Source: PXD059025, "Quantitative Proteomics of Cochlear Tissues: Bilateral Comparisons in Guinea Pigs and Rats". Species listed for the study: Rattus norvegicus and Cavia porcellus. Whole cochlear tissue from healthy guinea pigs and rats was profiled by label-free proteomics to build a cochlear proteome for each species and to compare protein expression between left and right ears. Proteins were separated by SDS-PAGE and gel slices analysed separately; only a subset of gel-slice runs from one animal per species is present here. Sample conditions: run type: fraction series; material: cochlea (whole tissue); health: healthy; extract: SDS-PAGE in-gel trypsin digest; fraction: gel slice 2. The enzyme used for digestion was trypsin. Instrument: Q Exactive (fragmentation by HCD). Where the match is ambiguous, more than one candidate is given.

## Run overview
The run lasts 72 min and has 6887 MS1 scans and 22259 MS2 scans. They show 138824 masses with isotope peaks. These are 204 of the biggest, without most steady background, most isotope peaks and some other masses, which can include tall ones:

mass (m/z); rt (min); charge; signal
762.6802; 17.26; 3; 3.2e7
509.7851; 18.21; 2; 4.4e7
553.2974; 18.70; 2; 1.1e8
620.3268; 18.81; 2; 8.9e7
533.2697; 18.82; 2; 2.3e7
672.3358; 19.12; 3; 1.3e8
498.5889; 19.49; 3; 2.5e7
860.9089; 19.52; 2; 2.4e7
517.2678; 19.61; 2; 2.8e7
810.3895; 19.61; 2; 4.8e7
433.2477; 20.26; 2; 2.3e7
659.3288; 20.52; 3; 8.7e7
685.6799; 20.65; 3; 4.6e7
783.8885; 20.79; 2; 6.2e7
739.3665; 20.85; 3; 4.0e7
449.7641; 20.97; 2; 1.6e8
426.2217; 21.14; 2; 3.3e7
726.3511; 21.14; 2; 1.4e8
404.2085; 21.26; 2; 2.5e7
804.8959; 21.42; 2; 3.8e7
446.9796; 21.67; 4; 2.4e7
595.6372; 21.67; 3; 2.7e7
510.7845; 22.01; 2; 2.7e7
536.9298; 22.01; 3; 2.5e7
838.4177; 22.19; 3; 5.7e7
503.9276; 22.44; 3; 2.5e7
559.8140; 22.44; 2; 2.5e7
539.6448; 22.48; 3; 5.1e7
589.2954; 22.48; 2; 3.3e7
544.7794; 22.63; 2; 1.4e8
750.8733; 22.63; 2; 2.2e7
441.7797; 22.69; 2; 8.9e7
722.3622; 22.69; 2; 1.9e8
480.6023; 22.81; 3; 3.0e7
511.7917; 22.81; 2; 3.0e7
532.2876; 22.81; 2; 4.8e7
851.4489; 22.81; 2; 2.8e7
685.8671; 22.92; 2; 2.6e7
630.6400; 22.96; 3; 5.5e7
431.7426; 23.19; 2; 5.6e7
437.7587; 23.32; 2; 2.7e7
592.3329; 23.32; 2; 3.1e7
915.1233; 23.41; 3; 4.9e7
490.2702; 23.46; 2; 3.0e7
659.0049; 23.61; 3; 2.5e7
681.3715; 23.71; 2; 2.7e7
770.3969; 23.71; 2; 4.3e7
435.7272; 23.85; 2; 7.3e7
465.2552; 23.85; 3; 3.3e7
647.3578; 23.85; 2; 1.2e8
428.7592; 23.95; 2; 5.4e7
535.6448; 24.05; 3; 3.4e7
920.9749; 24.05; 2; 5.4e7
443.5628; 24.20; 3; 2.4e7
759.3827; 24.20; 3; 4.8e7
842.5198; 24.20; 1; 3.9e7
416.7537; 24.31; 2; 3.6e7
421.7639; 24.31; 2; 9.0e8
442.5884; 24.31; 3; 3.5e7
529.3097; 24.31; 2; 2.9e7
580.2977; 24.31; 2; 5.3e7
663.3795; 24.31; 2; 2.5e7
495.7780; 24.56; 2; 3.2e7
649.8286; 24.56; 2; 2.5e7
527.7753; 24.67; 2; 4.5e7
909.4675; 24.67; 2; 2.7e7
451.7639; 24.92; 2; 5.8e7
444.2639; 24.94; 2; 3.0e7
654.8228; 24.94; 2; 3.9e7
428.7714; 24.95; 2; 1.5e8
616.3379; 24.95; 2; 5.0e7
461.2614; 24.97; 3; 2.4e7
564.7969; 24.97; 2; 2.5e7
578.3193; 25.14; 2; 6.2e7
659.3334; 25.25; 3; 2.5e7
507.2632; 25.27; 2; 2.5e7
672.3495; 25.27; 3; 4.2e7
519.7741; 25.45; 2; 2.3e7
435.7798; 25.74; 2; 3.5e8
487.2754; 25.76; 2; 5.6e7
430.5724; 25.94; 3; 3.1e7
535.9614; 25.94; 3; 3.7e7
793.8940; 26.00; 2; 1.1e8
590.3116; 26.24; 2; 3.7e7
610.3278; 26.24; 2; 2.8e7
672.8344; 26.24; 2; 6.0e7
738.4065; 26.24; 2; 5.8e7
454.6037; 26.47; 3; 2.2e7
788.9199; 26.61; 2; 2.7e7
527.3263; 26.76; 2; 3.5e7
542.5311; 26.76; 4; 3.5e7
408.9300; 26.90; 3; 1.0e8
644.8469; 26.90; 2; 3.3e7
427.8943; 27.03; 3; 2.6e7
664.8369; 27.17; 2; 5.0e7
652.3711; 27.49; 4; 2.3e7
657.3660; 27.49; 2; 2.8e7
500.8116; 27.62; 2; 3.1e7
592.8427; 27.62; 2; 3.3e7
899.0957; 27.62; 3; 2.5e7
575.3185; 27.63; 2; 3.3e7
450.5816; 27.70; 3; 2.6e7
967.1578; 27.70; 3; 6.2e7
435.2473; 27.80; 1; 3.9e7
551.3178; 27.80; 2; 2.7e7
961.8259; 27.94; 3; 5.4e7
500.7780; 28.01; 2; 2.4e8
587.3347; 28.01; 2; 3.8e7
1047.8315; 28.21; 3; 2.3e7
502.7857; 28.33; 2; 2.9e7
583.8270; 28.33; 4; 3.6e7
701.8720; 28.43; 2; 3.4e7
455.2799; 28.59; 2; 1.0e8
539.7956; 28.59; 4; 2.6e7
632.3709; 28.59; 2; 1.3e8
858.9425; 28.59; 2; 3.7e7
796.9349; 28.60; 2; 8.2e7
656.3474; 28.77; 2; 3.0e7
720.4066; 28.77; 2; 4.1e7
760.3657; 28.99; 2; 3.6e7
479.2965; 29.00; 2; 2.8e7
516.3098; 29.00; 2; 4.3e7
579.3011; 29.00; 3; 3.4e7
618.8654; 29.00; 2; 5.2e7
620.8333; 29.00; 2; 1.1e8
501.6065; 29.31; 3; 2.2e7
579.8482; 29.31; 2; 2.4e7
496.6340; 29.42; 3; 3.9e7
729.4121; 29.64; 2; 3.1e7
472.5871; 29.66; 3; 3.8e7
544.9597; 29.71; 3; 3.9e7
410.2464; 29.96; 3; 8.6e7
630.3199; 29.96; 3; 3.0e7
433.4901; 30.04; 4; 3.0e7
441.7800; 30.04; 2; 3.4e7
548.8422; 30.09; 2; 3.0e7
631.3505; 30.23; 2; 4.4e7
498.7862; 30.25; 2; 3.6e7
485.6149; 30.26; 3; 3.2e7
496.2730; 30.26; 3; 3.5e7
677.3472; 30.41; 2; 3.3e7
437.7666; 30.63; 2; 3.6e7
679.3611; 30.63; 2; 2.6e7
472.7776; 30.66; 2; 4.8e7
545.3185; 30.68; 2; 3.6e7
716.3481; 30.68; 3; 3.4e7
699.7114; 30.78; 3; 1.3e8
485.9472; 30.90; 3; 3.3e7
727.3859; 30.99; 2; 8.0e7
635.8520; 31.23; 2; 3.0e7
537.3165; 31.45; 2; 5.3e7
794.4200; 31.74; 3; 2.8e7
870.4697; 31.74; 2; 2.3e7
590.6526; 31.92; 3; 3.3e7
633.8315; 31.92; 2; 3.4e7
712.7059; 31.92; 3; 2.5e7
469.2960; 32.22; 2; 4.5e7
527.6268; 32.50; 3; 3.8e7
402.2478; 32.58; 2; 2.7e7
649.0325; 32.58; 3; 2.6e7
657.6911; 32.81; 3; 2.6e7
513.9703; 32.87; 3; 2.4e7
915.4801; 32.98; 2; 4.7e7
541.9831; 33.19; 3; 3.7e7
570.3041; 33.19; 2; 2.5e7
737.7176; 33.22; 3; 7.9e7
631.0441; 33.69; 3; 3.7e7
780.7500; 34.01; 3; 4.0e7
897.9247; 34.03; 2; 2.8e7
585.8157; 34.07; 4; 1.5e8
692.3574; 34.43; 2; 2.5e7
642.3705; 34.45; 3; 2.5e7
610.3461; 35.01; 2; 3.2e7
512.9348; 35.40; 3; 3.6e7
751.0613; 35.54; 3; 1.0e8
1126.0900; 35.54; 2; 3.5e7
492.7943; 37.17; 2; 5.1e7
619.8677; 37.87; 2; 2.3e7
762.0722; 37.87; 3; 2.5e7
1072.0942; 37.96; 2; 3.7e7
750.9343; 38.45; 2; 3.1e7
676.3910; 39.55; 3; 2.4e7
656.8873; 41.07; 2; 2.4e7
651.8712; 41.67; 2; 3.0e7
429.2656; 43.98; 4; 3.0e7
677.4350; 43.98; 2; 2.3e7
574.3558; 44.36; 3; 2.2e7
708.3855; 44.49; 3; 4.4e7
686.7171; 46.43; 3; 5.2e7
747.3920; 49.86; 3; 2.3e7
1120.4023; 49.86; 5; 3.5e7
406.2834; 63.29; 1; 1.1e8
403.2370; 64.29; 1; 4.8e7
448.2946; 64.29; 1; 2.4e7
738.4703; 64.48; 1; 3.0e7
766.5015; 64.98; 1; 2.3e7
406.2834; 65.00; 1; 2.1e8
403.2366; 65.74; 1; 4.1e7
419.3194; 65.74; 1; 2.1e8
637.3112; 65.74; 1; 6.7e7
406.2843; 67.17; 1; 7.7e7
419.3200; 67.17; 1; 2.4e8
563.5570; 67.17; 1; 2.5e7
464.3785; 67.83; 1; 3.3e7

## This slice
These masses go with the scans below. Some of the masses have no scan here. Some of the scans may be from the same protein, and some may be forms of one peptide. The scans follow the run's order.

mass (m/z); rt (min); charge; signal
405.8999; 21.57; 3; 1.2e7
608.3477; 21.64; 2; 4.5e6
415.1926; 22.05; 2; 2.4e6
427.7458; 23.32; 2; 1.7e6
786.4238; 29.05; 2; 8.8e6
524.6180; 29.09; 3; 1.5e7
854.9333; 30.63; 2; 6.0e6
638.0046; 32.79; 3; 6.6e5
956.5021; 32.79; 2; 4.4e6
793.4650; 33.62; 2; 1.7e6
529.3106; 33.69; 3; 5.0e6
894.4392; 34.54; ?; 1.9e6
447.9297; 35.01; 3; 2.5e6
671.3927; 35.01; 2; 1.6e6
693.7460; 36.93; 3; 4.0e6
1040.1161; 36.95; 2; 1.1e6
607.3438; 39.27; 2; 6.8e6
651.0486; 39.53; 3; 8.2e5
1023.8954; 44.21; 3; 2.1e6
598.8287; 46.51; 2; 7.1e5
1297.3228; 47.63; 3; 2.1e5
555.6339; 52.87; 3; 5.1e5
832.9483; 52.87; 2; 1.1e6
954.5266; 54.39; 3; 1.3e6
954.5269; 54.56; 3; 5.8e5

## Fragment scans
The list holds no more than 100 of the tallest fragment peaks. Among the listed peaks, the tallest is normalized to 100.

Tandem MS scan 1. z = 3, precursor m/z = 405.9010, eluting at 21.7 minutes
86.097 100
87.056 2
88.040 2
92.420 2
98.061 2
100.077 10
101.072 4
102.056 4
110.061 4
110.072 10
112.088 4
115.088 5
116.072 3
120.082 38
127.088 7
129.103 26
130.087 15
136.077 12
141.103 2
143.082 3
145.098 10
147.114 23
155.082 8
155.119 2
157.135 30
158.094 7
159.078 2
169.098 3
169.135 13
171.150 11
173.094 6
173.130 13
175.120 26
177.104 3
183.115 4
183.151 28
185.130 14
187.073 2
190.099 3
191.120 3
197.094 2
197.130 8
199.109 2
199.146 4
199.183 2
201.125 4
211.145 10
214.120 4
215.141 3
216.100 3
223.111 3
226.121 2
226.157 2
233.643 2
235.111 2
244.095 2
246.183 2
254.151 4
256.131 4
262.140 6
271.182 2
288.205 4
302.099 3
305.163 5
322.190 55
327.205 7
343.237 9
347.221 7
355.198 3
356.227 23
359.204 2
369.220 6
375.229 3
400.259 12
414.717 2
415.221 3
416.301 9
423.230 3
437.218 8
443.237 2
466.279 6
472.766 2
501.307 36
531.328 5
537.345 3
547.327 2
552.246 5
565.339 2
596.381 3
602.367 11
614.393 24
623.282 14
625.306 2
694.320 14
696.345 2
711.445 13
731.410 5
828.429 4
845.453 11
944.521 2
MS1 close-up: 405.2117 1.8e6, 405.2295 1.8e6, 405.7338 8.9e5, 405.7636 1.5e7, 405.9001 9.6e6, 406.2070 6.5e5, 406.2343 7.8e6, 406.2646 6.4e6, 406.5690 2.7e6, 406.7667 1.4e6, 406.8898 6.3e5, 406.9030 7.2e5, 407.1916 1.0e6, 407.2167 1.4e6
Best match: ATVVNEADKLR - confident, 99%
Source protein: a variant or close relative of Aminopeptidase N (Anpep, P15684)
Peak annotations: [(175.12, "y1"), (288.21, "y2"), (416.30, "y3"), (531.33, "y4"), (602.37, "y5"), (731.41, "y6"), (845.45, "y7"), (423.23, "y7 2+"), (944.52, "y8"), (472.77, "y8 2+"), (173.09, "b2"), (158.09, "y1-NH3"), (271.18, "y2-NH3"), (828.43, "y7-NH3"), (414.72, "y7-NH3 2+"), (155.08, "b2-H2O"), (254.15, "b3-H2O"), (145.10, "a2"), (86.10, "immonium L/I"), (87.06, "immonium N"), (88.04, "immonium D"), (102.06, "immonium E"), (112.09, "immonium R-NH3")]
Likely interfering peptide: VPLTGPVK [z=2] - y1 147.11, b2 197.13, y2 246.18, y3 343.24, y4 400.26, y5 501.31, b6 565.34, y6 614.39, y7 711.45

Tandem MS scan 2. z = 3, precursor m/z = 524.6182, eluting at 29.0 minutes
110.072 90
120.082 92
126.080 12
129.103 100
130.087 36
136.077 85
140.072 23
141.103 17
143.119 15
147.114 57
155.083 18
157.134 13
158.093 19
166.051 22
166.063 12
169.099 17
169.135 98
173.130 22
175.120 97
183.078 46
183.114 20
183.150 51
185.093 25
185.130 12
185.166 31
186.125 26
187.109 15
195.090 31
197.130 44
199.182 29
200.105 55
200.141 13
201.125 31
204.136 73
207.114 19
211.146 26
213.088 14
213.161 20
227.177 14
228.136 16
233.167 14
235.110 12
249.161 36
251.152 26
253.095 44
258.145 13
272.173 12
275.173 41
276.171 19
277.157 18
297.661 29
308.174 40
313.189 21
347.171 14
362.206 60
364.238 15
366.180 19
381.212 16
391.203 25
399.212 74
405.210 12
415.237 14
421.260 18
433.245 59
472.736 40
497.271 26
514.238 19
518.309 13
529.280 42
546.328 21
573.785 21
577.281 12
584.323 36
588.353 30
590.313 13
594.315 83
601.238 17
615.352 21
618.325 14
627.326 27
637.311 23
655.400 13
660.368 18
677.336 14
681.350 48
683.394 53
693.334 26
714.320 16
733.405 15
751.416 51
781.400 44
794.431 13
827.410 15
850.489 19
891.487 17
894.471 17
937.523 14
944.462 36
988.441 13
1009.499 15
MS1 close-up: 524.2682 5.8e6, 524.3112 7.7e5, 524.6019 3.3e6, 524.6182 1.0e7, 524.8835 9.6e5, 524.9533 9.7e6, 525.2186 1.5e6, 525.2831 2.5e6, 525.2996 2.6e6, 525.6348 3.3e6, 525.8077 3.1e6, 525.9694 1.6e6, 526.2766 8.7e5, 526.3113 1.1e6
Best match: AQIIHDSFNLASAGK - confident, 99%
Source protein: Aminopeptidase N (Anpep, P15684)
Peak annotations: [(147.11, "y1"), (204.14, "y2"), (275.17, "y3"), (362.21, "y4"), (433.25, "y5"), (546.33, "y6"), (660.37, "y7"), (894.47, "y9"), (1009.50, "y10"), (573.79, "y11 2+"), (200.11, "b2"), (313.19, "b3"), (129.10, "y1-H2O"), (130.09, "y1-NH3"), (186.13, "y2-H2O"), (187.11, "y2-NH3"), (258.15, "y3-NH3"), (415.24, "y5-H2O"), (183.08, "b2-NH3"), (364.24, "IIH internal"), (366.18, "IHD internal"), (110.07, "immonium H"), (120.08, "immonium F")]
Likely interfering peptide: GHLLYVPLSPGQHR [z=3] - y1 175.12, b2 195.09, b3 308.17, b4 421.26, b5 584.32, y5 594.32, y6 681.35, b6 683.39, y7 794.43, y8 891.49

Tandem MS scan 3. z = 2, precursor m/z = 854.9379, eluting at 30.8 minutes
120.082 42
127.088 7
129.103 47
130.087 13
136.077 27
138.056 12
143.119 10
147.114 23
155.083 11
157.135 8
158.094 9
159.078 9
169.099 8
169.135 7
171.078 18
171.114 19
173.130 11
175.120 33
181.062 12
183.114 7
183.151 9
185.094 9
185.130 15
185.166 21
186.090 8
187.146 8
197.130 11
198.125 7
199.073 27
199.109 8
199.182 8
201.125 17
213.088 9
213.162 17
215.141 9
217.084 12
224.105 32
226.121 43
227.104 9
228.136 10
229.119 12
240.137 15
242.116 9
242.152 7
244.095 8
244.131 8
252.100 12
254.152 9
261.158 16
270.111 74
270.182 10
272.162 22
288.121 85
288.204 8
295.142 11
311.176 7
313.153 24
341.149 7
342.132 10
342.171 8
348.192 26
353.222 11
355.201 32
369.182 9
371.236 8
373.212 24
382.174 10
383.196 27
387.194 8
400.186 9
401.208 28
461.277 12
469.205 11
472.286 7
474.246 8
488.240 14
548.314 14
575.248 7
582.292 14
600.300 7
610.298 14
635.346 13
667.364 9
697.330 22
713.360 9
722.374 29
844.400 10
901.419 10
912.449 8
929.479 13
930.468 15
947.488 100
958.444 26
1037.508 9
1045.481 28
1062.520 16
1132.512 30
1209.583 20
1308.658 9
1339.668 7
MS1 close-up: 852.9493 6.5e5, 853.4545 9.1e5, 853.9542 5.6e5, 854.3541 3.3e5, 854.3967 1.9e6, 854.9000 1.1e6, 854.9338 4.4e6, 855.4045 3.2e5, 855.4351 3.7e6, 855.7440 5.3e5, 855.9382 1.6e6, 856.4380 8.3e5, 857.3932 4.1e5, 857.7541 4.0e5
Best match: ESALVFDPQSSSISNK - confident, 99%
Source protein: Aminopeptidase N (Anpep, P15684)
Peak annotations: [(147.11, "y1"), (261.16, "y2"), (348.19, "y3"), (461.28, "y4"), (548.31, "y5"), (635.35, "y6"), (722.37, "y7"), (947.49, "y9"), (474.25, "y9 2+"), (1062.52, "y10"), (1209.58, "y11"), (1308.66, "y12"), (217.08, "b2"), (288.12, "b3"), (401.21, "b4"), (129.10, "y1-H2O"), (130.09, "y1-NH3"), (244.13, "y2-NH3"), (929.48, "y9-H2O"), (930.47, "y9-NH3"), (1045.48, "y10-NH3"), (199.07, "b2-H2O"), (270.11, "b3-H2O"), (383.20, "b4-H2O"), (373.21, "a4"), (254.15, "SAL-H2O internal"), (272.16, "SAL internal"), (295.14, "PQS-H2O internal"), (313.15, "PQS internal"), (341.15, "DPQ internal"), (400.19, "PQSS internal"), (600.30, "PQSSSI internal"), (120.08, "immonium F")]
Likely interfering peptide: GSLGGGFSSGGFSGGSFSR [z=2] - y1 175.12, y6 610.30, y7 697.33, y8 844.40, y9 901.42, y10 958.44, y12 1132.51

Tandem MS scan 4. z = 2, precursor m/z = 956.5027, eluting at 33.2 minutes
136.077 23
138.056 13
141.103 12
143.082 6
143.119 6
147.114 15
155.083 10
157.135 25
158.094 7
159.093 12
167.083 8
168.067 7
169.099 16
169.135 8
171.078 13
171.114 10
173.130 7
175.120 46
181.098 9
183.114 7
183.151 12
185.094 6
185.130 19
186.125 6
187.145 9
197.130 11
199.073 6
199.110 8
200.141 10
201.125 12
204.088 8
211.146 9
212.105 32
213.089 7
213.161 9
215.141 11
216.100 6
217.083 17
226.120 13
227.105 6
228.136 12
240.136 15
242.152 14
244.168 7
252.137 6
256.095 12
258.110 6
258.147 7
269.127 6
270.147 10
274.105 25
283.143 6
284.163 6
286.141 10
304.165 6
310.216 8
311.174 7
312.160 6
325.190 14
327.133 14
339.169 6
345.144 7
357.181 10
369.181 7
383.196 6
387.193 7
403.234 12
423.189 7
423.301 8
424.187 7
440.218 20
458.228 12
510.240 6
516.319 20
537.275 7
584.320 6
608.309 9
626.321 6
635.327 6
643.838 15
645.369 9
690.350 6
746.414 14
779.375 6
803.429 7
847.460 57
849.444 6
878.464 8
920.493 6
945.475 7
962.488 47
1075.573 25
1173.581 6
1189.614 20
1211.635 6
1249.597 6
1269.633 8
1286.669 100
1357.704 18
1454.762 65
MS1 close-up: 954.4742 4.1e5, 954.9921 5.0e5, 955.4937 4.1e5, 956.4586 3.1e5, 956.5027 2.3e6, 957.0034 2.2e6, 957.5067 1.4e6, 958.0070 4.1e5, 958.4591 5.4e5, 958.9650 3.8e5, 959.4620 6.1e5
Best match: ALGDTPAPNIDTTELVER - confident, 99%
Source protein: Aminopeptidase N (Anpep, P15684)
Peak annotations: [(175.12, "y1"), (304.17, "y2"), (403.23, "y3"), (516.32, "y4"), (645.37, "y5"), (746.41, "y6"), (847.46, "y7"), (962.49, "y8"), (1075.57, "y9"), (1189.61, "y10"), (1286.67, "y11"), (643.84, "y11 2+"), (1357.70, "y12"), (1454.76, "y13"), (185.13, "b2"), (242.15, "b3"), (357.18, "b4"), (458.23, "b5"), (626.32, "b7"), (158.09, "y1-NH3"), (1269.63, "y11-NH3"), (635.33, "y11-NH3 2+"), (339.17, "b4-H2O"), (440.22, "b5-H2O"), (537.28, "b6-H2O"), (608.31, "b7-H2O"), (157.14, "a2"), (141.10, "PA-CO internal"), (143.12, "LG-CO internal"), (169.10, "PA internal"), (171.11, "LG internal"), (181.10, "TP-H2O internal"), (199.07, "DT-H2O internal"), (199.11, "TP internal"), (200.14, "NI-CO internal"), (212.11, "PN internal"), (213.16, "LV internal"), (217.08, "DT internal"), (228.14, "NI internal"), (252.14, "TPA-H2O internal"), (256.10, "GDT-H2O internal"), (270.15, "TPA internal"), (274.11, "GDT internal"), (283.14, "APN internal"), (286.14, "LGD internal"), (325.19, "PNI internal"), (387.19, "LGDT internal")]

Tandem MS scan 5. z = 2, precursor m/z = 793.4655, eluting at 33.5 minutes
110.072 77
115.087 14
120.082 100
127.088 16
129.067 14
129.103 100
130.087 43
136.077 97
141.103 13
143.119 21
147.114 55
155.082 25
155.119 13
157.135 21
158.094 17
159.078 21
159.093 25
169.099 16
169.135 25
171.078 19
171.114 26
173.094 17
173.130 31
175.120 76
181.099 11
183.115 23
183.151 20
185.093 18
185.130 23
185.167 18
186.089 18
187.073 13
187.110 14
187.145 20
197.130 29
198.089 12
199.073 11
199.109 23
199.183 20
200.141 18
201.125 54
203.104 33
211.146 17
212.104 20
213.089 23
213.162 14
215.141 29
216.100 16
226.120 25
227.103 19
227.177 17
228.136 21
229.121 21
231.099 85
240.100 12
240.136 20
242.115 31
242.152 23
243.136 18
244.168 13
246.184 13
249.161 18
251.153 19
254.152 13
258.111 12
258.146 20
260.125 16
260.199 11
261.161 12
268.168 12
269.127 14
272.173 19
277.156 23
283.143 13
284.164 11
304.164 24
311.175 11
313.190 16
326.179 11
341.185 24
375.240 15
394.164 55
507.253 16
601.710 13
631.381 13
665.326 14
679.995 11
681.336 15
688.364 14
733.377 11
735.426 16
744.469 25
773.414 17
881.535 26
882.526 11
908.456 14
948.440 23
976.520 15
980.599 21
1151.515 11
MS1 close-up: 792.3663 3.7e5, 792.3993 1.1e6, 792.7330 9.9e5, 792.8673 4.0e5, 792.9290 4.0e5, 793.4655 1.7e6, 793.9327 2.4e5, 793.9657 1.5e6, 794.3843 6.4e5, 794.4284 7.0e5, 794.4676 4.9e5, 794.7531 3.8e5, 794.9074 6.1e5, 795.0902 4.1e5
Best match: TEYLVVHLQGSLVK - confident, 99%
Source protein: Aminopeptidase N (Anpep, P15684)
Peak annotations: [(147.11, "y1"), (246.18, "y2"), (631.38, "y6"), (744.47, "y7"), (881.54, "y8"), (980.60, "y9"), (231.10, "b2"), (394.16, "b3"), (507.25, "b4"), (129.10, "y1-H2O"), (130.09, "y1-NH3"), (213.09, "b2-H2O"), (203.10, "a2"), (240.14, "GSL-H2O internal"), (258.15, "GSL internal"), (110.07, "immonium H"), (136.08, "immonium Y")]

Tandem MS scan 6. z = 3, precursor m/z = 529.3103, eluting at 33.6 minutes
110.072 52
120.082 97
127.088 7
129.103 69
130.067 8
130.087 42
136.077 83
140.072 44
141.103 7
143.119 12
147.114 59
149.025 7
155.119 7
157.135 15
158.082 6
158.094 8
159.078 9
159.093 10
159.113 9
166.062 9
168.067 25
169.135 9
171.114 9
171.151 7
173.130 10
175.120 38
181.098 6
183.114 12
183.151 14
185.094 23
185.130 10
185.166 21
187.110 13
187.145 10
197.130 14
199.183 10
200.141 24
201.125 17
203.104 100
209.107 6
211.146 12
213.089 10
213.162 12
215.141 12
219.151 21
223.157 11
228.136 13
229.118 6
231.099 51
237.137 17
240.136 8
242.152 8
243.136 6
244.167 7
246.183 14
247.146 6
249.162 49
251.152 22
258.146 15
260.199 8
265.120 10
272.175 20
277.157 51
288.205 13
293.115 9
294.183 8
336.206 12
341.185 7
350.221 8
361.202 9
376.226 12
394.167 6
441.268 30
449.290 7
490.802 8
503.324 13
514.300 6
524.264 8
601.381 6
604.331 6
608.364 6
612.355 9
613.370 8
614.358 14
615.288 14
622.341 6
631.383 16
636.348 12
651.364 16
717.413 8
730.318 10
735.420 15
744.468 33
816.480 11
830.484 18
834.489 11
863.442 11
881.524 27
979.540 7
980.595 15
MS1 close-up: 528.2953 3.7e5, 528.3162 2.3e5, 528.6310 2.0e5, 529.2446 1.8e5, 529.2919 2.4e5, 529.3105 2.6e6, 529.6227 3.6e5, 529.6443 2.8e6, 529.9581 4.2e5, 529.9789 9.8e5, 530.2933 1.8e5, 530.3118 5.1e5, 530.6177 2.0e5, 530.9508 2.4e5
Same neutral mass as scan 5, in a different charge state and at about the same time. The peaks in common include scan 5's b2, b3, y1, y2, y6, y7, y8 and y9.
Best match: TEYLVVHLQGSLVK - confident, 99%
Source protein: Aminopeptidase N (Anpep, P15684)
Peak annotations: [(147.11, "y1"), (246.18, "y2"), (503.32, "y5"), (631.38, "y6"), (744.47, "y7"), (881.52, "y8"), (441.27, "y8 2+"), (980.60, "y9"), (490.80, "y9 2+"), (231.10, "b2"), (394.17, "b3"), (129.10, "y1-H2O"), (130.09, "y1-NH3"), (215.14, "y4-NH3 2+"), (613.37, "y6-H2O"), (614.36, "y6-NH3"), (213.09, "b2-H2O"), (203.10, "a2"), (240.14, "GSL-H2O internal"), (258.15, "GSL internal"), (336.21, "VVH internal"), (350.22, "VHL internal"), (376.23, "YLV internal"), (449.29, "LVVH internal"), (110.07, "immonium H"), (136.08, "immonium Y")]

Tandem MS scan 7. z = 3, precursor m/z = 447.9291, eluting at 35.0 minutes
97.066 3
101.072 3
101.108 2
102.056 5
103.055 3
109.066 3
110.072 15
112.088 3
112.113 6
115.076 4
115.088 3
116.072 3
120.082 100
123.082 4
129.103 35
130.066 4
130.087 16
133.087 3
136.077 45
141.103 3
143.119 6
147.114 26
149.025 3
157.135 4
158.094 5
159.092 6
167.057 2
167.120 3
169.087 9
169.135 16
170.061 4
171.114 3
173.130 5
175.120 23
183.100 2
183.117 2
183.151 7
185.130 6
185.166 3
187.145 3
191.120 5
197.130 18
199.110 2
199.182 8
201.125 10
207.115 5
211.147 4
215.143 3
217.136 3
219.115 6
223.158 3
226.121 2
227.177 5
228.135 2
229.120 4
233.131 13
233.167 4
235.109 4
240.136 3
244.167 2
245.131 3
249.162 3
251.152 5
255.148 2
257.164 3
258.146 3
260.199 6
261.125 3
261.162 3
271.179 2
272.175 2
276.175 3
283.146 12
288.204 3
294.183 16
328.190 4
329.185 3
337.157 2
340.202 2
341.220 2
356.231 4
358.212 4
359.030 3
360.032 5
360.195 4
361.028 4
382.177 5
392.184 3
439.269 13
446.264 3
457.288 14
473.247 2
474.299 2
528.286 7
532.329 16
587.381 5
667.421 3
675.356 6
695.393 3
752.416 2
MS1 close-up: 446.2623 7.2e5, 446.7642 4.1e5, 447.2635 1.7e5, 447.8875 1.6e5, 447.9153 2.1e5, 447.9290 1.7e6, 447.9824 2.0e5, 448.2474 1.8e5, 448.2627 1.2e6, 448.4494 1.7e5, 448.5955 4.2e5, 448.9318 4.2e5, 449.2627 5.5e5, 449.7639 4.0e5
Best match: KQVTPLFAYFK - confident, 99%
Source protein: Aminopeptidase N (Anpep, P15684)
Peak annotations: [(147.11, "y1"), (294.18, "y2"), (528.29, "y4"), (675.36, "y5"), (257.16, "b2"), (356.23, "b3"), (667.42, "b6"), (129.10, "y1-H2O"), (130.09, "y1-NH3"), (276.18, "y2-H2O"), (240.14, "b2-NH3"), (439.27, "b4-H2O"), (101.11, "a1"), (329.19, "QVT internal"), (382.18, "FAY internal"), (101.07, "immonium Q"), (120.08, "immonium F"), (136.08, "immonium Y")]

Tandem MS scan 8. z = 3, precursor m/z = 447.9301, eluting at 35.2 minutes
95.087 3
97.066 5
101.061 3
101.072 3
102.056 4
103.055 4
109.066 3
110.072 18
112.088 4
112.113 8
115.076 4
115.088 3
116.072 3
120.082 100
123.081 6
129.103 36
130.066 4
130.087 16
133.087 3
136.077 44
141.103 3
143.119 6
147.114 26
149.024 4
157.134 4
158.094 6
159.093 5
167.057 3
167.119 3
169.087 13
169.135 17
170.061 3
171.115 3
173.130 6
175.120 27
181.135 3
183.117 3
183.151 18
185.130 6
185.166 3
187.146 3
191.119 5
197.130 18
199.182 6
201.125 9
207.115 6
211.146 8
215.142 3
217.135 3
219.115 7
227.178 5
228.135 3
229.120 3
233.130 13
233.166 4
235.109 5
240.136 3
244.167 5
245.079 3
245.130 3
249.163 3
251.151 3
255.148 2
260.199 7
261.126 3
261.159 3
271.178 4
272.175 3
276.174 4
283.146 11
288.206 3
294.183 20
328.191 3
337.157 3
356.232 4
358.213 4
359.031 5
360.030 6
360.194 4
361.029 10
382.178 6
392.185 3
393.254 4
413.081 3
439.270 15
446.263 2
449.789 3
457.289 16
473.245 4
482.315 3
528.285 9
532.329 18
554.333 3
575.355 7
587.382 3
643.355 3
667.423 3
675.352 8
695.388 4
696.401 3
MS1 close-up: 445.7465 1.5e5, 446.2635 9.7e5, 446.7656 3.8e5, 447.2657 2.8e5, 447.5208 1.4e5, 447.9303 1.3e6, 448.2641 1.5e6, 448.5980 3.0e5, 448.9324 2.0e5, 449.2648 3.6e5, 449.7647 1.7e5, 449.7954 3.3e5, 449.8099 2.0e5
Same precursor as scan 7 and at about the same time. Recurring here: that scan's b3, b6, y1, y2, y4 and y5.
Best match: KQVTPLFAYFK - confident, 99%
Source protein: Aminopeptidase N (Anpep, P15684)
Peak annotations: [(147.11, "y1"), (294.18, "y2"), (528.29, "y4"), (675.35, "y5"), (356.23, "b3"), (554.33, "b5"), (667.42, "b6"), (129.10, "y1-H2O"), (130.09, "y1-NH3"), (276.17, "y2-H2O"), (240.14, "b2-NH3"), (439.27, "b4-H2O"), (358.21, "PLF internal"), (382.18, "FAY internal"), (101.07, "immonium Q"), (120.08, "immonium F"), (136.08, "immonium Y")]

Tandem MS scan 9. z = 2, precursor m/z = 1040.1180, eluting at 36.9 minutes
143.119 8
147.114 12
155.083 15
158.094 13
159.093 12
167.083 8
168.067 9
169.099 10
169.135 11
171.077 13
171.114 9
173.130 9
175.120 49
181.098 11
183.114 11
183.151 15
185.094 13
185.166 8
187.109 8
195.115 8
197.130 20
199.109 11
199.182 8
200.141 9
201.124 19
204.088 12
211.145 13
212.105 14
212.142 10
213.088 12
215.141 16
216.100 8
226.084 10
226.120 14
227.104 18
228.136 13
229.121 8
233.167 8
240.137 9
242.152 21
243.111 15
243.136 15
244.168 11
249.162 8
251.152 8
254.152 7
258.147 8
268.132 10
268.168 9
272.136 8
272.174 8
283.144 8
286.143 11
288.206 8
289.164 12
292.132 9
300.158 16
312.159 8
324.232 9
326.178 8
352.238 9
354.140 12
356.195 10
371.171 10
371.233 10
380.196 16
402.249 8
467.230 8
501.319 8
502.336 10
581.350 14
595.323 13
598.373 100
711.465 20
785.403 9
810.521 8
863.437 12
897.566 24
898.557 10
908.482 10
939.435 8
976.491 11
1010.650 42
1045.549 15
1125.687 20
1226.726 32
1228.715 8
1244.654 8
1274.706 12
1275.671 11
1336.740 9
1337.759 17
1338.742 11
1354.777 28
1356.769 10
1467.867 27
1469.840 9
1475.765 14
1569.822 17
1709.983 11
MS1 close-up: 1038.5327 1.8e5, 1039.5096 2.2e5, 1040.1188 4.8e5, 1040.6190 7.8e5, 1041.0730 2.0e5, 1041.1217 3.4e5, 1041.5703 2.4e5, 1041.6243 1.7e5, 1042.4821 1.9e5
Best match: KIQNQLQTDLSVIPVINR - confident, 99%
Source protein: Aminopeptidase N (Anpep, P15684)
Peak annotations: [(175.12, "y1"), (289.16, "y2"), (402.25, "y3"), (501.32, "y4"), (598.37, "y5"), (711.47, "y6"), (810.52, "y7"), (897.57, "y8"), (1010.65, "y9"), (1125.69, "y10"), (1226.73, "y11"), (1354.78, "y12"), (1467.87, "y13"), (1709.98, "y15"), (158.09, "y1-NH3"), (272.14, "y2-NH3"), (581.35, "y5-NH3"), (1337.76, "y12-NH3"), (352.24, "b3-H2O"), (595.32, "b5-NH3"), (356.20, "IQN internal"), (371.17, "QNQ internal")]

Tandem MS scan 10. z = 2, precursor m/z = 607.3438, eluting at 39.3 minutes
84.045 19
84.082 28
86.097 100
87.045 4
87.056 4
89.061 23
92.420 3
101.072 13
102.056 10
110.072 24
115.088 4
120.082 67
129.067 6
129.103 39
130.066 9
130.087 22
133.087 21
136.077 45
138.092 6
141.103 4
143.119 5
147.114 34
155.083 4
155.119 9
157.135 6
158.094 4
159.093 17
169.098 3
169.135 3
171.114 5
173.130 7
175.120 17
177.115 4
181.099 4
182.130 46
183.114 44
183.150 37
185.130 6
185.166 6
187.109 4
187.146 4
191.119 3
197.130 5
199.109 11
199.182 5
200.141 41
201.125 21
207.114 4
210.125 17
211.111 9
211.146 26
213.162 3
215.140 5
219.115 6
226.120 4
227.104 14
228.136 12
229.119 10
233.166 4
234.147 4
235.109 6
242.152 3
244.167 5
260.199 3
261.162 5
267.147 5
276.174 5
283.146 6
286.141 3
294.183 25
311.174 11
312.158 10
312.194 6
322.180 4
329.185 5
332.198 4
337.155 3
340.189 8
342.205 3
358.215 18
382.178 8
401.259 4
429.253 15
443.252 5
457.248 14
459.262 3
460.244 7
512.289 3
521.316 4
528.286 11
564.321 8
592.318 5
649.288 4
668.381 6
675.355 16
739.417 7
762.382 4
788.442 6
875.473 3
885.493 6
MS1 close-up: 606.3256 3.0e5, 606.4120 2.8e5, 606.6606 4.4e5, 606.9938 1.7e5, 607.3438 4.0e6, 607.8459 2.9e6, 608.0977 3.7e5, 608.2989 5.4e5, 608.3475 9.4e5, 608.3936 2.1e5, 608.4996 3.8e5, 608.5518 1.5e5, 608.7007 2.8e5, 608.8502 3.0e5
Relative to scan 7, the neutral mass is about 128.09 Da lighter. The peaks in common include that scan's y1, y2, y4 and y5. Shifted by that mass: scan 7's b3 to 228.14 (b2 here).
Best match: QVTPLFAYFK - confident, 99%
Source protein: Aminopeptidase N (Anpep, P15684)
Peak annotations: [(147.11, "y1"), (294.18, "y2"), (457.25, "y3"), (528.29, "y4"), (675.36, "y5"), (788.44, "y6"), (885.49, "y7"), (443.25, "y7 2+"), (228.14, "b2"), (329.19, "b3"), (129.10, "y1-H2O"), (130.09, "y1-NH3"), (276.17, "y2-H2O"), (210.13, "b2-H2O"), (211.11, "b2-NH3"), (311.17, "b3-H2O"), (312.16, "b3-NH3"), (521.32, "b5-H2O"), (668.38, "b6-H2O"), (739.42, "b7-H2O"), (101.07, "a1"), (200.14, "a2"), (171.11, "TP-CO internal"), (173.13, "VT-CO internal"), (181.10, "TP-H2O internal"), (183.11, "VT-H2O internal"), (183.15, "PL-CO internal"), (191.12, "FA-CO internal"), (199.11, "TP internal"), (201.13, "VT internal"), (207.11, "AY-CO internal"), (211.15, "PL internal"), (219.12, "FA internal"), (233.17, "LF-CO internal"), (235.11, "AY internal"), (261.16, "LF internal"), (312.19, "TPL internal"), (332.20, "LFA internal"), (358.22, "PLF internal"), (382.18, "FAY internal"), (429.25, "PLFA internal"), (459.26, "TPLF internal"), (592.32, "PLFAY internal"), (84.05, "immonium Q-NH3"), (84.08, "immonium K-NH3"), (86.10, "immonium L/I"), (120.08, "immonium F"), (136.08, "immonium Y")]

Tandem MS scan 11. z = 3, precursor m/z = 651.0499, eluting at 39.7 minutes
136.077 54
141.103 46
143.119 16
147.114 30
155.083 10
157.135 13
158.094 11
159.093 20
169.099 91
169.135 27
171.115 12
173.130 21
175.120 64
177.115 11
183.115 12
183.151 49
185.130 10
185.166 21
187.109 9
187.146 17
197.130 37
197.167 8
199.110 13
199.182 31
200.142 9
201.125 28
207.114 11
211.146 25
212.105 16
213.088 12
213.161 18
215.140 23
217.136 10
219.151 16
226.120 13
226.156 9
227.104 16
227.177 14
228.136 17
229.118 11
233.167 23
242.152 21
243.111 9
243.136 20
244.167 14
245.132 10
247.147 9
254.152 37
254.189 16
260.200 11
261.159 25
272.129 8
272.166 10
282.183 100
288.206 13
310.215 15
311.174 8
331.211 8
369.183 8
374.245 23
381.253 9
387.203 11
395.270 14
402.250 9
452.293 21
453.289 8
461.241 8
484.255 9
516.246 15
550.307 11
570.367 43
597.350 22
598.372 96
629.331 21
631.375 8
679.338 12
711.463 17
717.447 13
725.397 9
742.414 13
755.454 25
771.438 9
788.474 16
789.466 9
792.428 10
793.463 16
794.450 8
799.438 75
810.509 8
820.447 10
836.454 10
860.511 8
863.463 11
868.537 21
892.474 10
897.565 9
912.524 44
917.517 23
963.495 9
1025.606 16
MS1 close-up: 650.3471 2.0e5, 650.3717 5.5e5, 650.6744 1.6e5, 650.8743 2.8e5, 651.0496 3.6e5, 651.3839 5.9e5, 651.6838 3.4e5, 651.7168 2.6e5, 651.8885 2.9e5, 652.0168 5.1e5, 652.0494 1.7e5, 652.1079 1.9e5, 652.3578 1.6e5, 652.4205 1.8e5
Relative to scan 9, the neutral mass is about 128.09 Da lighter. The peaks in common include that scan's y1, y3, y5, y6 and y8.
Best match: IQNQLQTDLSVIPVINR - fairly confident, 90%
Source protein: Aminopeptidase N (Anpep, P15684)
Peak annotations: [(175.12, "y1"), (402.25, "y3"), (598.37, "y5"), (711.46, "y6"), (897.57, "y8"), (242.15, "b2"), (484.26, "b4"), (597.35, "b5"), (725.40, "b6"), (158.09, "y1-NH3"), (789.47, "y14-H2O 2+")]

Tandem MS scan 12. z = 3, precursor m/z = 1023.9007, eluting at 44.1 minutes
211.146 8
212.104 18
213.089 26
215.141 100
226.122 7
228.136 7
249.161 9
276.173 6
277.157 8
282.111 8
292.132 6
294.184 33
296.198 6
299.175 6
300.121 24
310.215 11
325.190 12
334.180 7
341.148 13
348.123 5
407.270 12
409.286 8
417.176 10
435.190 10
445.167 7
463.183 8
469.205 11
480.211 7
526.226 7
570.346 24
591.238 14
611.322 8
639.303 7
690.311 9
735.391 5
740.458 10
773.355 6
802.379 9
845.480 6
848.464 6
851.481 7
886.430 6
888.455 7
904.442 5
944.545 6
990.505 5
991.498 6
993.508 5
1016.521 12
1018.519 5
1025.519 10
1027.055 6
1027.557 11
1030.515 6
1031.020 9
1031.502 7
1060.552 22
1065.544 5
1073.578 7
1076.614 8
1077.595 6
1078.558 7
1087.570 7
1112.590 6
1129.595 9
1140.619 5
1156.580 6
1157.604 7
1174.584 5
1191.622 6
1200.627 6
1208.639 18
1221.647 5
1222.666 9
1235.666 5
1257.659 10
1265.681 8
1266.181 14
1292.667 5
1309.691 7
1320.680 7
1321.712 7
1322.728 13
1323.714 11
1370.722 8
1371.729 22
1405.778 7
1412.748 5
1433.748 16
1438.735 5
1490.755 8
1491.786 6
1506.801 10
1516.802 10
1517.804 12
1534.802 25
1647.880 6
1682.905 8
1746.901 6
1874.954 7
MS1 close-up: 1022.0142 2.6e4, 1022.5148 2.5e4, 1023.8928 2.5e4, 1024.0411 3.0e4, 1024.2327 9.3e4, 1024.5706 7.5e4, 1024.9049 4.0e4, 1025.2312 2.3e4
Best match: TLIPDSYQVTLRPYLTPNEQGLYIFK - fairly confident, 90%
Source protein: Aminopeptidase N (Anpep, P15684)
Peak annotations: [(294.18, "y2"), (407.27, "y3"), (1208.64, "y10"), (1309.69, "y11"), (1682.91, "y14"), (1027.06, "y17 2+"), (1076.61, "y18 2+"), (1140.62, "y19 2+"), (1265.68, "y21 2+"), (1371.73, "y23 2+"), (215.14, "b2"), (1647.88, "b14"), (276.17, "y2-H2O"), (277.16, "y2-NH3"), (851.48, "y7-NH3"), (1191.62, "y10-NH3"), (1292.67, "y11-NH3"), (310.22, "b3-H2O"), (1370.72, "b12-NH3"), (1156.58, "b20-H2O 2+"), (282.11, "PDS-H2O internal"), (299.18, "QGL internal"), (300.12, "PDS internal"), (334.18, "GLY internal"), (341.15, "PNE internal"), (463.18, "PDSY internal"), (469.21, "PNEQ internal"), (526.23, "PNEQG internal"), (690.31, "PDSYQV internal"), (1027.56, "y17 2+ iso1"), (1266.18, "y21 2+ iso1")]

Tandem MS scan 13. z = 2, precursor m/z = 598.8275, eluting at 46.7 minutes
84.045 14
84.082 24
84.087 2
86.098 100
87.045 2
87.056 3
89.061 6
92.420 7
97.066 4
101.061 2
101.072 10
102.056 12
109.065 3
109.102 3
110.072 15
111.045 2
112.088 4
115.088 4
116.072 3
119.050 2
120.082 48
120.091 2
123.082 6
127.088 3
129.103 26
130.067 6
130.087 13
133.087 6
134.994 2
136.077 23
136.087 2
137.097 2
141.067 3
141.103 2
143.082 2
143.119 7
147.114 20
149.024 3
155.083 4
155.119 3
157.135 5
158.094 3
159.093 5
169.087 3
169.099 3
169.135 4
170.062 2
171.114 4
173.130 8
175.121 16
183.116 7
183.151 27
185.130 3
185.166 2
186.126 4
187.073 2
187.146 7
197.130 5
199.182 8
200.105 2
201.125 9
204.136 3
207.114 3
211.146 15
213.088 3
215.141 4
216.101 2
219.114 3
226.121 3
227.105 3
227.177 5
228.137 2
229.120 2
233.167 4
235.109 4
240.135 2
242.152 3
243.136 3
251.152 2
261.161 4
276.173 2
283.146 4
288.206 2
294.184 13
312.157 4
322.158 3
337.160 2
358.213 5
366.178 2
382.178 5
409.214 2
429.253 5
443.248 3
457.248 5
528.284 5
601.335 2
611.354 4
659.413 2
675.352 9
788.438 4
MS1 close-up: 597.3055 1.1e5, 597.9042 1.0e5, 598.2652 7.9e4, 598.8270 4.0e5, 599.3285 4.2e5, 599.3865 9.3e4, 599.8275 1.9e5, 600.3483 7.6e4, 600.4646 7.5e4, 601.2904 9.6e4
Relative to scan 10, this peptide measures about 17.03 Da lighter. Shared peaks include scan 10's y1, y2, y3, y4, y5, y6 and y7 2+. Moved by the same mass: that scan's b3 to 312.16.
Best match: (pyro)-QVTPLFAYFK - confident, 99%
Source protein: Aminopeptidase N (Anpep, P15684)
Peak annotations: [(147.11, "y1"), (294.18, "y2"), (457.25, "y3"), (528.28, "y4"), (675.35, "y5"), (788.44, "y6"), (443.25, "y7 2+"), (312.16, "b3"), (409.21, "b4"), (129.10, "y1-H2O"), (130.09, "y1-NH3"), (276.17, "y2-H2O"), (84.05, "a1"), (183.12, "a2"), (358.21, "PLF internal"), (382.18, "FAY internal"), (429.25, "PLFA internal"), (84.08, "immonium K-NH3"), (86.10, "immonium L/I"), (101.07, "immonium Q"), (120.08, "immonium F"), (136.08, "immonium Y")]

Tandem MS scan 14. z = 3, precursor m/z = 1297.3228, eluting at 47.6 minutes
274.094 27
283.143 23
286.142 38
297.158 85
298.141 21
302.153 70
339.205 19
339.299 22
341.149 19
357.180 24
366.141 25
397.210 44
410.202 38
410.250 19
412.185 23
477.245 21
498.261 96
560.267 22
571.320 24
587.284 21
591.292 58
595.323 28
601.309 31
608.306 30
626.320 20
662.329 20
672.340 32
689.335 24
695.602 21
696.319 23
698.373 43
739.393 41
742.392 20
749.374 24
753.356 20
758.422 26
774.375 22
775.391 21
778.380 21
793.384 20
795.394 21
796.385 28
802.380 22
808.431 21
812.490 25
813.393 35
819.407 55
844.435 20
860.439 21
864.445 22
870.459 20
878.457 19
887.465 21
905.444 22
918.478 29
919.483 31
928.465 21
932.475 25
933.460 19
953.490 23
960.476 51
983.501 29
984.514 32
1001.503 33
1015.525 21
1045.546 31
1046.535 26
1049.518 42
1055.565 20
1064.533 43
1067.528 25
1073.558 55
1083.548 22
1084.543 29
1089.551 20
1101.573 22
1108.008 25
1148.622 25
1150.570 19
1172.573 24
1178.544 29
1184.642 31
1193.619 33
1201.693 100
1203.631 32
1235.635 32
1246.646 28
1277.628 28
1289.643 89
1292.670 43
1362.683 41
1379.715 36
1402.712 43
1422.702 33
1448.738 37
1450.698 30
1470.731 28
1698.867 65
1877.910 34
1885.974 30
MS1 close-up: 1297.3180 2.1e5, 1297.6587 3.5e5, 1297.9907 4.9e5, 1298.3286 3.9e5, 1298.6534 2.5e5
Best match: VMAVDALASSHPLSSPANEVNTPAQISELFDSITYSK - fairly confident, 90%
Source protein: Aminopeptidase N (Anpep, P15684)
Peak annotations: [(397.21, "y3"), (498.26, "y4"), (698.37, "y6"), (813.39, "y7"), (960.48, "y8"), (1073.56, "y9"), (1289.64, "y11"), (1402.71, "y12"), (1698.87, "y15"), (302.15, "b3"), (587.28, "b6"), (1292.67, "b13"), (1379.72, "b14"), (1877.91, "b19"), (795.39, "y7-H2O"), (796.39, "y7-NH3"), (1064.53, "b11-H2O"), (1448.74, "b15-H2O"), (283.14, "PAN internal"), (286.14, "AVD internal"), (297.16, "PAQ internal"), (357.18, "AVDA internal"), (412.19, "PANE internal"), (626.32, "PAQISE internal")]

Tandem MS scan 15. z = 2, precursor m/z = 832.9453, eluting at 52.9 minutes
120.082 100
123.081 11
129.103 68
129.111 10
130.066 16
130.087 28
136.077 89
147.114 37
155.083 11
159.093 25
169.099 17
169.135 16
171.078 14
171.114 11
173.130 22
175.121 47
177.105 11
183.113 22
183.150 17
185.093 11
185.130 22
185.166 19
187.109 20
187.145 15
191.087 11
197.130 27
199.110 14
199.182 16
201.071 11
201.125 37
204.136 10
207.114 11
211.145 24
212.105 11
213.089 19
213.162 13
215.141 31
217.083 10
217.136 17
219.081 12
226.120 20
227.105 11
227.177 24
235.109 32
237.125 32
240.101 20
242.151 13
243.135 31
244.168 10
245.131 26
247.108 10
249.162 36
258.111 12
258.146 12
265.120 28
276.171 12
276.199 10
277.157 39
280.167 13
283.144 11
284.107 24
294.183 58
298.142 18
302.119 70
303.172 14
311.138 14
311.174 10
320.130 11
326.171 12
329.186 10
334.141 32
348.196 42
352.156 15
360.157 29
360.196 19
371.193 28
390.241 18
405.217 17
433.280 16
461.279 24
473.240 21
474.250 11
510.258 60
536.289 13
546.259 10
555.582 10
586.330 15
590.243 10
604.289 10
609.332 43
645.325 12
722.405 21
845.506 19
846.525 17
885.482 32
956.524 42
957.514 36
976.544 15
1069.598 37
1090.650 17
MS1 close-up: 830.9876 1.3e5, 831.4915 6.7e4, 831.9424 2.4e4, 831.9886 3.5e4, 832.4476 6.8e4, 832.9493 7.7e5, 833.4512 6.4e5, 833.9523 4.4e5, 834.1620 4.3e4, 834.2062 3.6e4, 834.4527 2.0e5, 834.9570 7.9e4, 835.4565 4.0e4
Best match: MSTYLLAYIVSEFK - confident, 99%
Source protein: Aminopeptidase N (Anpep, P15684)
Peak annotations: [(147.11, "y1"), (294.18, "y2"), (510.26, "y4"), (609.33, "y5"), (722.41, "y6"), (885.48, "y7"), (956.52, "y8"), (1069.60, "y9"), (219.08, "b2"), (320.13, "b3"), (129.10, "y1-H2O"), (130.09, "y1-NH3"), (276.17, "y2-H2O"), (277.16, "y2-NH3"), (405.22, "y3-H2O"), (201.07, "b2-H2O"), (302.12, "b3-H2O"), (191.09, "a2"), (348.20, "LAY internal"), (390.24, "YLL internal"), (461.28, "YLLA internal"), (120.08, "immonium F"), (136.08, "immonium Y")]

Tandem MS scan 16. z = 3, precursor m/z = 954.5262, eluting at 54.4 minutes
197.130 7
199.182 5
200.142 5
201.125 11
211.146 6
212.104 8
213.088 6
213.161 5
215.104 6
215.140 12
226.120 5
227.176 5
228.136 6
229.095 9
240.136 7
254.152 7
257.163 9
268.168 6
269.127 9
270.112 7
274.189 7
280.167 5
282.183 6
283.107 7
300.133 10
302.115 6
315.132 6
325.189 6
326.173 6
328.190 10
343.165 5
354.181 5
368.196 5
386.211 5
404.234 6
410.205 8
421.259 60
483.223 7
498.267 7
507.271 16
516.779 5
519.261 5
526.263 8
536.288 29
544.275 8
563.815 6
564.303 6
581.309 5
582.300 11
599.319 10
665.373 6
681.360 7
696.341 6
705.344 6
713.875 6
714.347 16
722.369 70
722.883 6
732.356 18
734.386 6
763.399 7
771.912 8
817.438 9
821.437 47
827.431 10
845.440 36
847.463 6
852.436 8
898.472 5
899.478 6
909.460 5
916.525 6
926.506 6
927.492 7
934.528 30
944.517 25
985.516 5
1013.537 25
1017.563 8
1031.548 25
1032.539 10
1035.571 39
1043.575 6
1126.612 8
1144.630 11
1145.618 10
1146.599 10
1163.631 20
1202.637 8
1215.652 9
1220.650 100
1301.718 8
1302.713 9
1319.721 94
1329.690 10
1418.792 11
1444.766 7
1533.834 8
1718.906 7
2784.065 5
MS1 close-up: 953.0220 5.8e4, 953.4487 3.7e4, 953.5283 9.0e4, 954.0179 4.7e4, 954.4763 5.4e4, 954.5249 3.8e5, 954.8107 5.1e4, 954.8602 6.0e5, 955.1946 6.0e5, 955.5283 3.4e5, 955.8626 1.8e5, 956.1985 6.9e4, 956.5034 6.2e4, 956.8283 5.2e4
Best match: KQDATSTIVSIANNVVGQTLVWDFVR - confident, 99%
Source protein: Aminopeptidase N (Anpep, P15684)
Peak annotations: [(274.19, "y2"), (421.26, "y3"), (536.29, "y4"), (722.37, "y5"), (821.44, "y6"), (934.53, "y7"), (1035.57, "y8"), (1163.63, "y9"), (1220.65, "y10"), (1319.72, "y11"), (1418.79, "y12"), (257.16, "b2"), (544.28, "b5"), (732.36, "b7"), (845.44, "b8"), (944.52, "b9"), (1031.55, "b10"), (1144.63, "b11"), (1215.65, "b12"), (771.91, "b15 2+"), (404.23, "y3-NH3"), (519.26, "y4-NH3"), (705.34, "y5-NH3"), (916.53, "y7-H2O"), (1017.56, "y8-H2O"), (1145.62, "y9-H2O"), (1146.60, "y9-NH3"), (1202.64, "y10-H2O"), (1301.72, "y11-H2O"), (1302.71, "y11-NH3"), (240.14, "b2-NH3"), (354.18, "b3-H2O"), (526.26, "b5-H2O"), (714.35, "b7-H2O"), (827.43, "b8-H2O"), (926.51, "b9-H2O"), (927.49, "b9-NH3"), (1013.54, "b10-H2O"), (507.27, "b10-H2O 2+"), (1126.61, "b11-H2O"), (563.82, "b11-H2O 2+"), (564.30, "b11-NH3 2+"), (713.88, "b14-NH3 2+"), (763.40, "b15-NH3 2+"), (197.13, "TI-H2O internal"), (201.13, "SI internal"), (213.16, "IV internal"), (215.14, "TI internal"), (229.10, "NN internal"), (300.13, "ANN internal"), (302.12, "WD internal"), (315.13, "QDA internal")]

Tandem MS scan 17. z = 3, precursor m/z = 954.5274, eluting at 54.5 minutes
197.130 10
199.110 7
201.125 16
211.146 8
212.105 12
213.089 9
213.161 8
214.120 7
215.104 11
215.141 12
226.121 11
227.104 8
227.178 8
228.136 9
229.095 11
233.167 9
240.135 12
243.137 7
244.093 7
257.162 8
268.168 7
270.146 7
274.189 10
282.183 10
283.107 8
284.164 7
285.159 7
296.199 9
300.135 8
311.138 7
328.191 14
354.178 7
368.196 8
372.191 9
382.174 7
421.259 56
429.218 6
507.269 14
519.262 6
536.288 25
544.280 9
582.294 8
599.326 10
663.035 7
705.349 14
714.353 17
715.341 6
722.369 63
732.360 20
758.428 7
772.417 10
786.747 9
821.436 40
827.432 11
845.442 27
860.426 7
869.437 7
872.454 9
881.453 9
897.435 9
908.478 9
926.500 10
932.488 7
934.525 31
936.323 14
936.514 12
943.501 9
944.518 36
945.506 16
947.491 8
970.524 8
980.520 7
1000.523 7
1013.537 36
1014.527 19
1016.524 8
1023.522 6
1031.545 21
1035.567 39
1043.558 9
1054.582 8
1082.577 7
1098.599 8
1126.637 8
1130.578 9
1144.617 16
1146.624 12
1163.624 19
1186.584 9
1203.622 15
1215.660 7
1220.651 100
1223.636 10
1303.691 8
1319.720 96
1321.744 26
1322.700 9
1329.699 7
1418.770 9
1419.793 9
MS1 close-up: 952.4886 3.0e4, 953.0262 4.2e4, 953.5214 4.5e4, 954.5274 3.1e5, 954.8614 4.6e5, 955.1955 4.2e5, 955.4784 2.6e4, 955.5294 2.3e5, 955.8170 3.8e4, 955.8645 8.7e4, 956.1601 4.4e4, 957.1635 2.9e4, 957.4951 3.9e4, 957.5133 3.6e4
Same precursor as scan 16 and at about the same time. Shared peaks include that scan's y5, y6, y7, y8, y9, y10, y11 and y12.
Best match: KQDATSTIVSIANNVVGQTLVWDFVR - confident, 99%
Source protein: Aminopeptidase N (Anpep, P15684)
Peak annotations: [(274.19, "y2"), (421.26, "y3"), (536.29, "y4"), (722.37, "y5"), (821.44, "y6"), (934.53, "y7"), (1035.57, "y8"), (1163.62, "y9"), (1220.65, "y10"), (1319.72, "y11"), (1418.77, "y12"), (257.16, "b2"), (372.19, "b3"), (544.28, "b5"), (732.36, "b7"), (845.44, "b8"), (944.52, "b9"), (1031.55, "b10"), (1144.62, "b11"), (1215.66, "b12"), (1329.70, "b13"), (519.26, "y4-NH3"), (705.35, "y5-NH3"), (1203.62, "y10-NH3"), (1000.52, "y18-NH3 2+"), (240.14, "b2-NH3"), (354.18, "b3-H2O"), (714.35, "b7-H2O"), (715.34, "b7-NH3"), (827.43, "b8-H2O"), (926.50, "b9-H2O"), (1013.54, "b10-H2O"), (1014.53, "b10-NH3"), (507.27, "b10-H2O 2+"), (1126.64, "b11-H2O"), (599.33, "b12-H2O 2+"), (197.13, "TI-H2O internal"), (201.13, "SI internal"), (213.16, "IV internal"), (214.12, "NV internal"), (215.14, "TI internal"), (229.10, "NN internal"), (244.09, "QD internal"), (285.16, "VGQ internal"), (300.14, "ANN internal")]

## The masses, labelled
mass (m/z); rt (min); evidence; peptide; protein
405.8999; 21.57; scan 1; ATVVNEADKLR; a variant or close relative of Anpep
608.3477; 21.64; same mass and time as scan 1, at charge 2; ATVVNEADKLR; a variant or close relative of Anpep
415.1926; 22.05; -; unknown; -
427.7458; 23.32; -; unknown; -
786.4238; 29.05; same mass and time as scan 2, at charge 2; AQIIHDSFNLASAGK; Anpep
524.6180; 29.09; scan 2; AQIIHDSFNLASAGK; Anpep
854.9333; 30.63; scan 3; ESALVFDPQSSSISNK; Anpep
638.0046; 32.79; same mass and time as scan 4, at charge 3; ALGDTPAPNIDTTELVER; Anpep
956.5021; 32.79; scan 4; ALGDTPAPNIDTTELVER; Anpep
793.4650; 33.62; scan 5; TEYLVVHLQGSLVK; Anpep
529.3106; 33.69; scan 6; TEYLVVHLQGSLVK; Anpep
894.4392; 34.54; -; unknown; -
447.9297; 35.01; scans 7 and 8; KQVTPLFAYFK; Anpep
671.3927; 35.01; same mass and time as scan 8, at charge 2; KQVTPLFAYFK; Anpep
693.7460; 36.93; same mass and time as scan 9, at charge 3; KIQNQLQTDLSVIPVINR; Anpep
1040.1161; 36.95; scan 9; KIQNQLQTDLSVIPVINR; Anpep
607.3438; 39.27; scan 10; QVTPLFAYFK; Anpep
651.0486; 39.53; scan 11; IQNQLQTDLSVIPVINR; Anpep
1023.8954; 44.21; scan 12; TLIPDSYQVTLRPYLTPNEQGLYIFK; Anpep
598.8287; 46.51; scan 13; (pyro)-QVTPLFAYFK; Anpep
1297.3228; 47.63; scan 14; VMAVDALASSHPLSSPANEVNTPAQISELFDSITYSK; Anpep
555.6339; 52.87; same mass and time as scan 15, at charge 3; MSTYLLAYIVSEFK; Anpep
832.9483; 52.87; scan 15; MSTYLLAYIVSEFK; Anpep
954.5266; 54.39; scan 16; KQDATSTIVSIANNVVGQTLVWDFVR; Anpep
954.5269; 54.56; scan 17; KQDATSTIVSIANNVVGQTLVWDFVR; Anpep

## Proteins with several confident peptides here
- Scans 1, 2, 3, 4, 5, 6, 7, 8, 9, 10, 11, 12, 13, 14, 15, 16 and 17: 13 peptides of Aminopeptidase N (Anpep, P15684) or of its close relatives.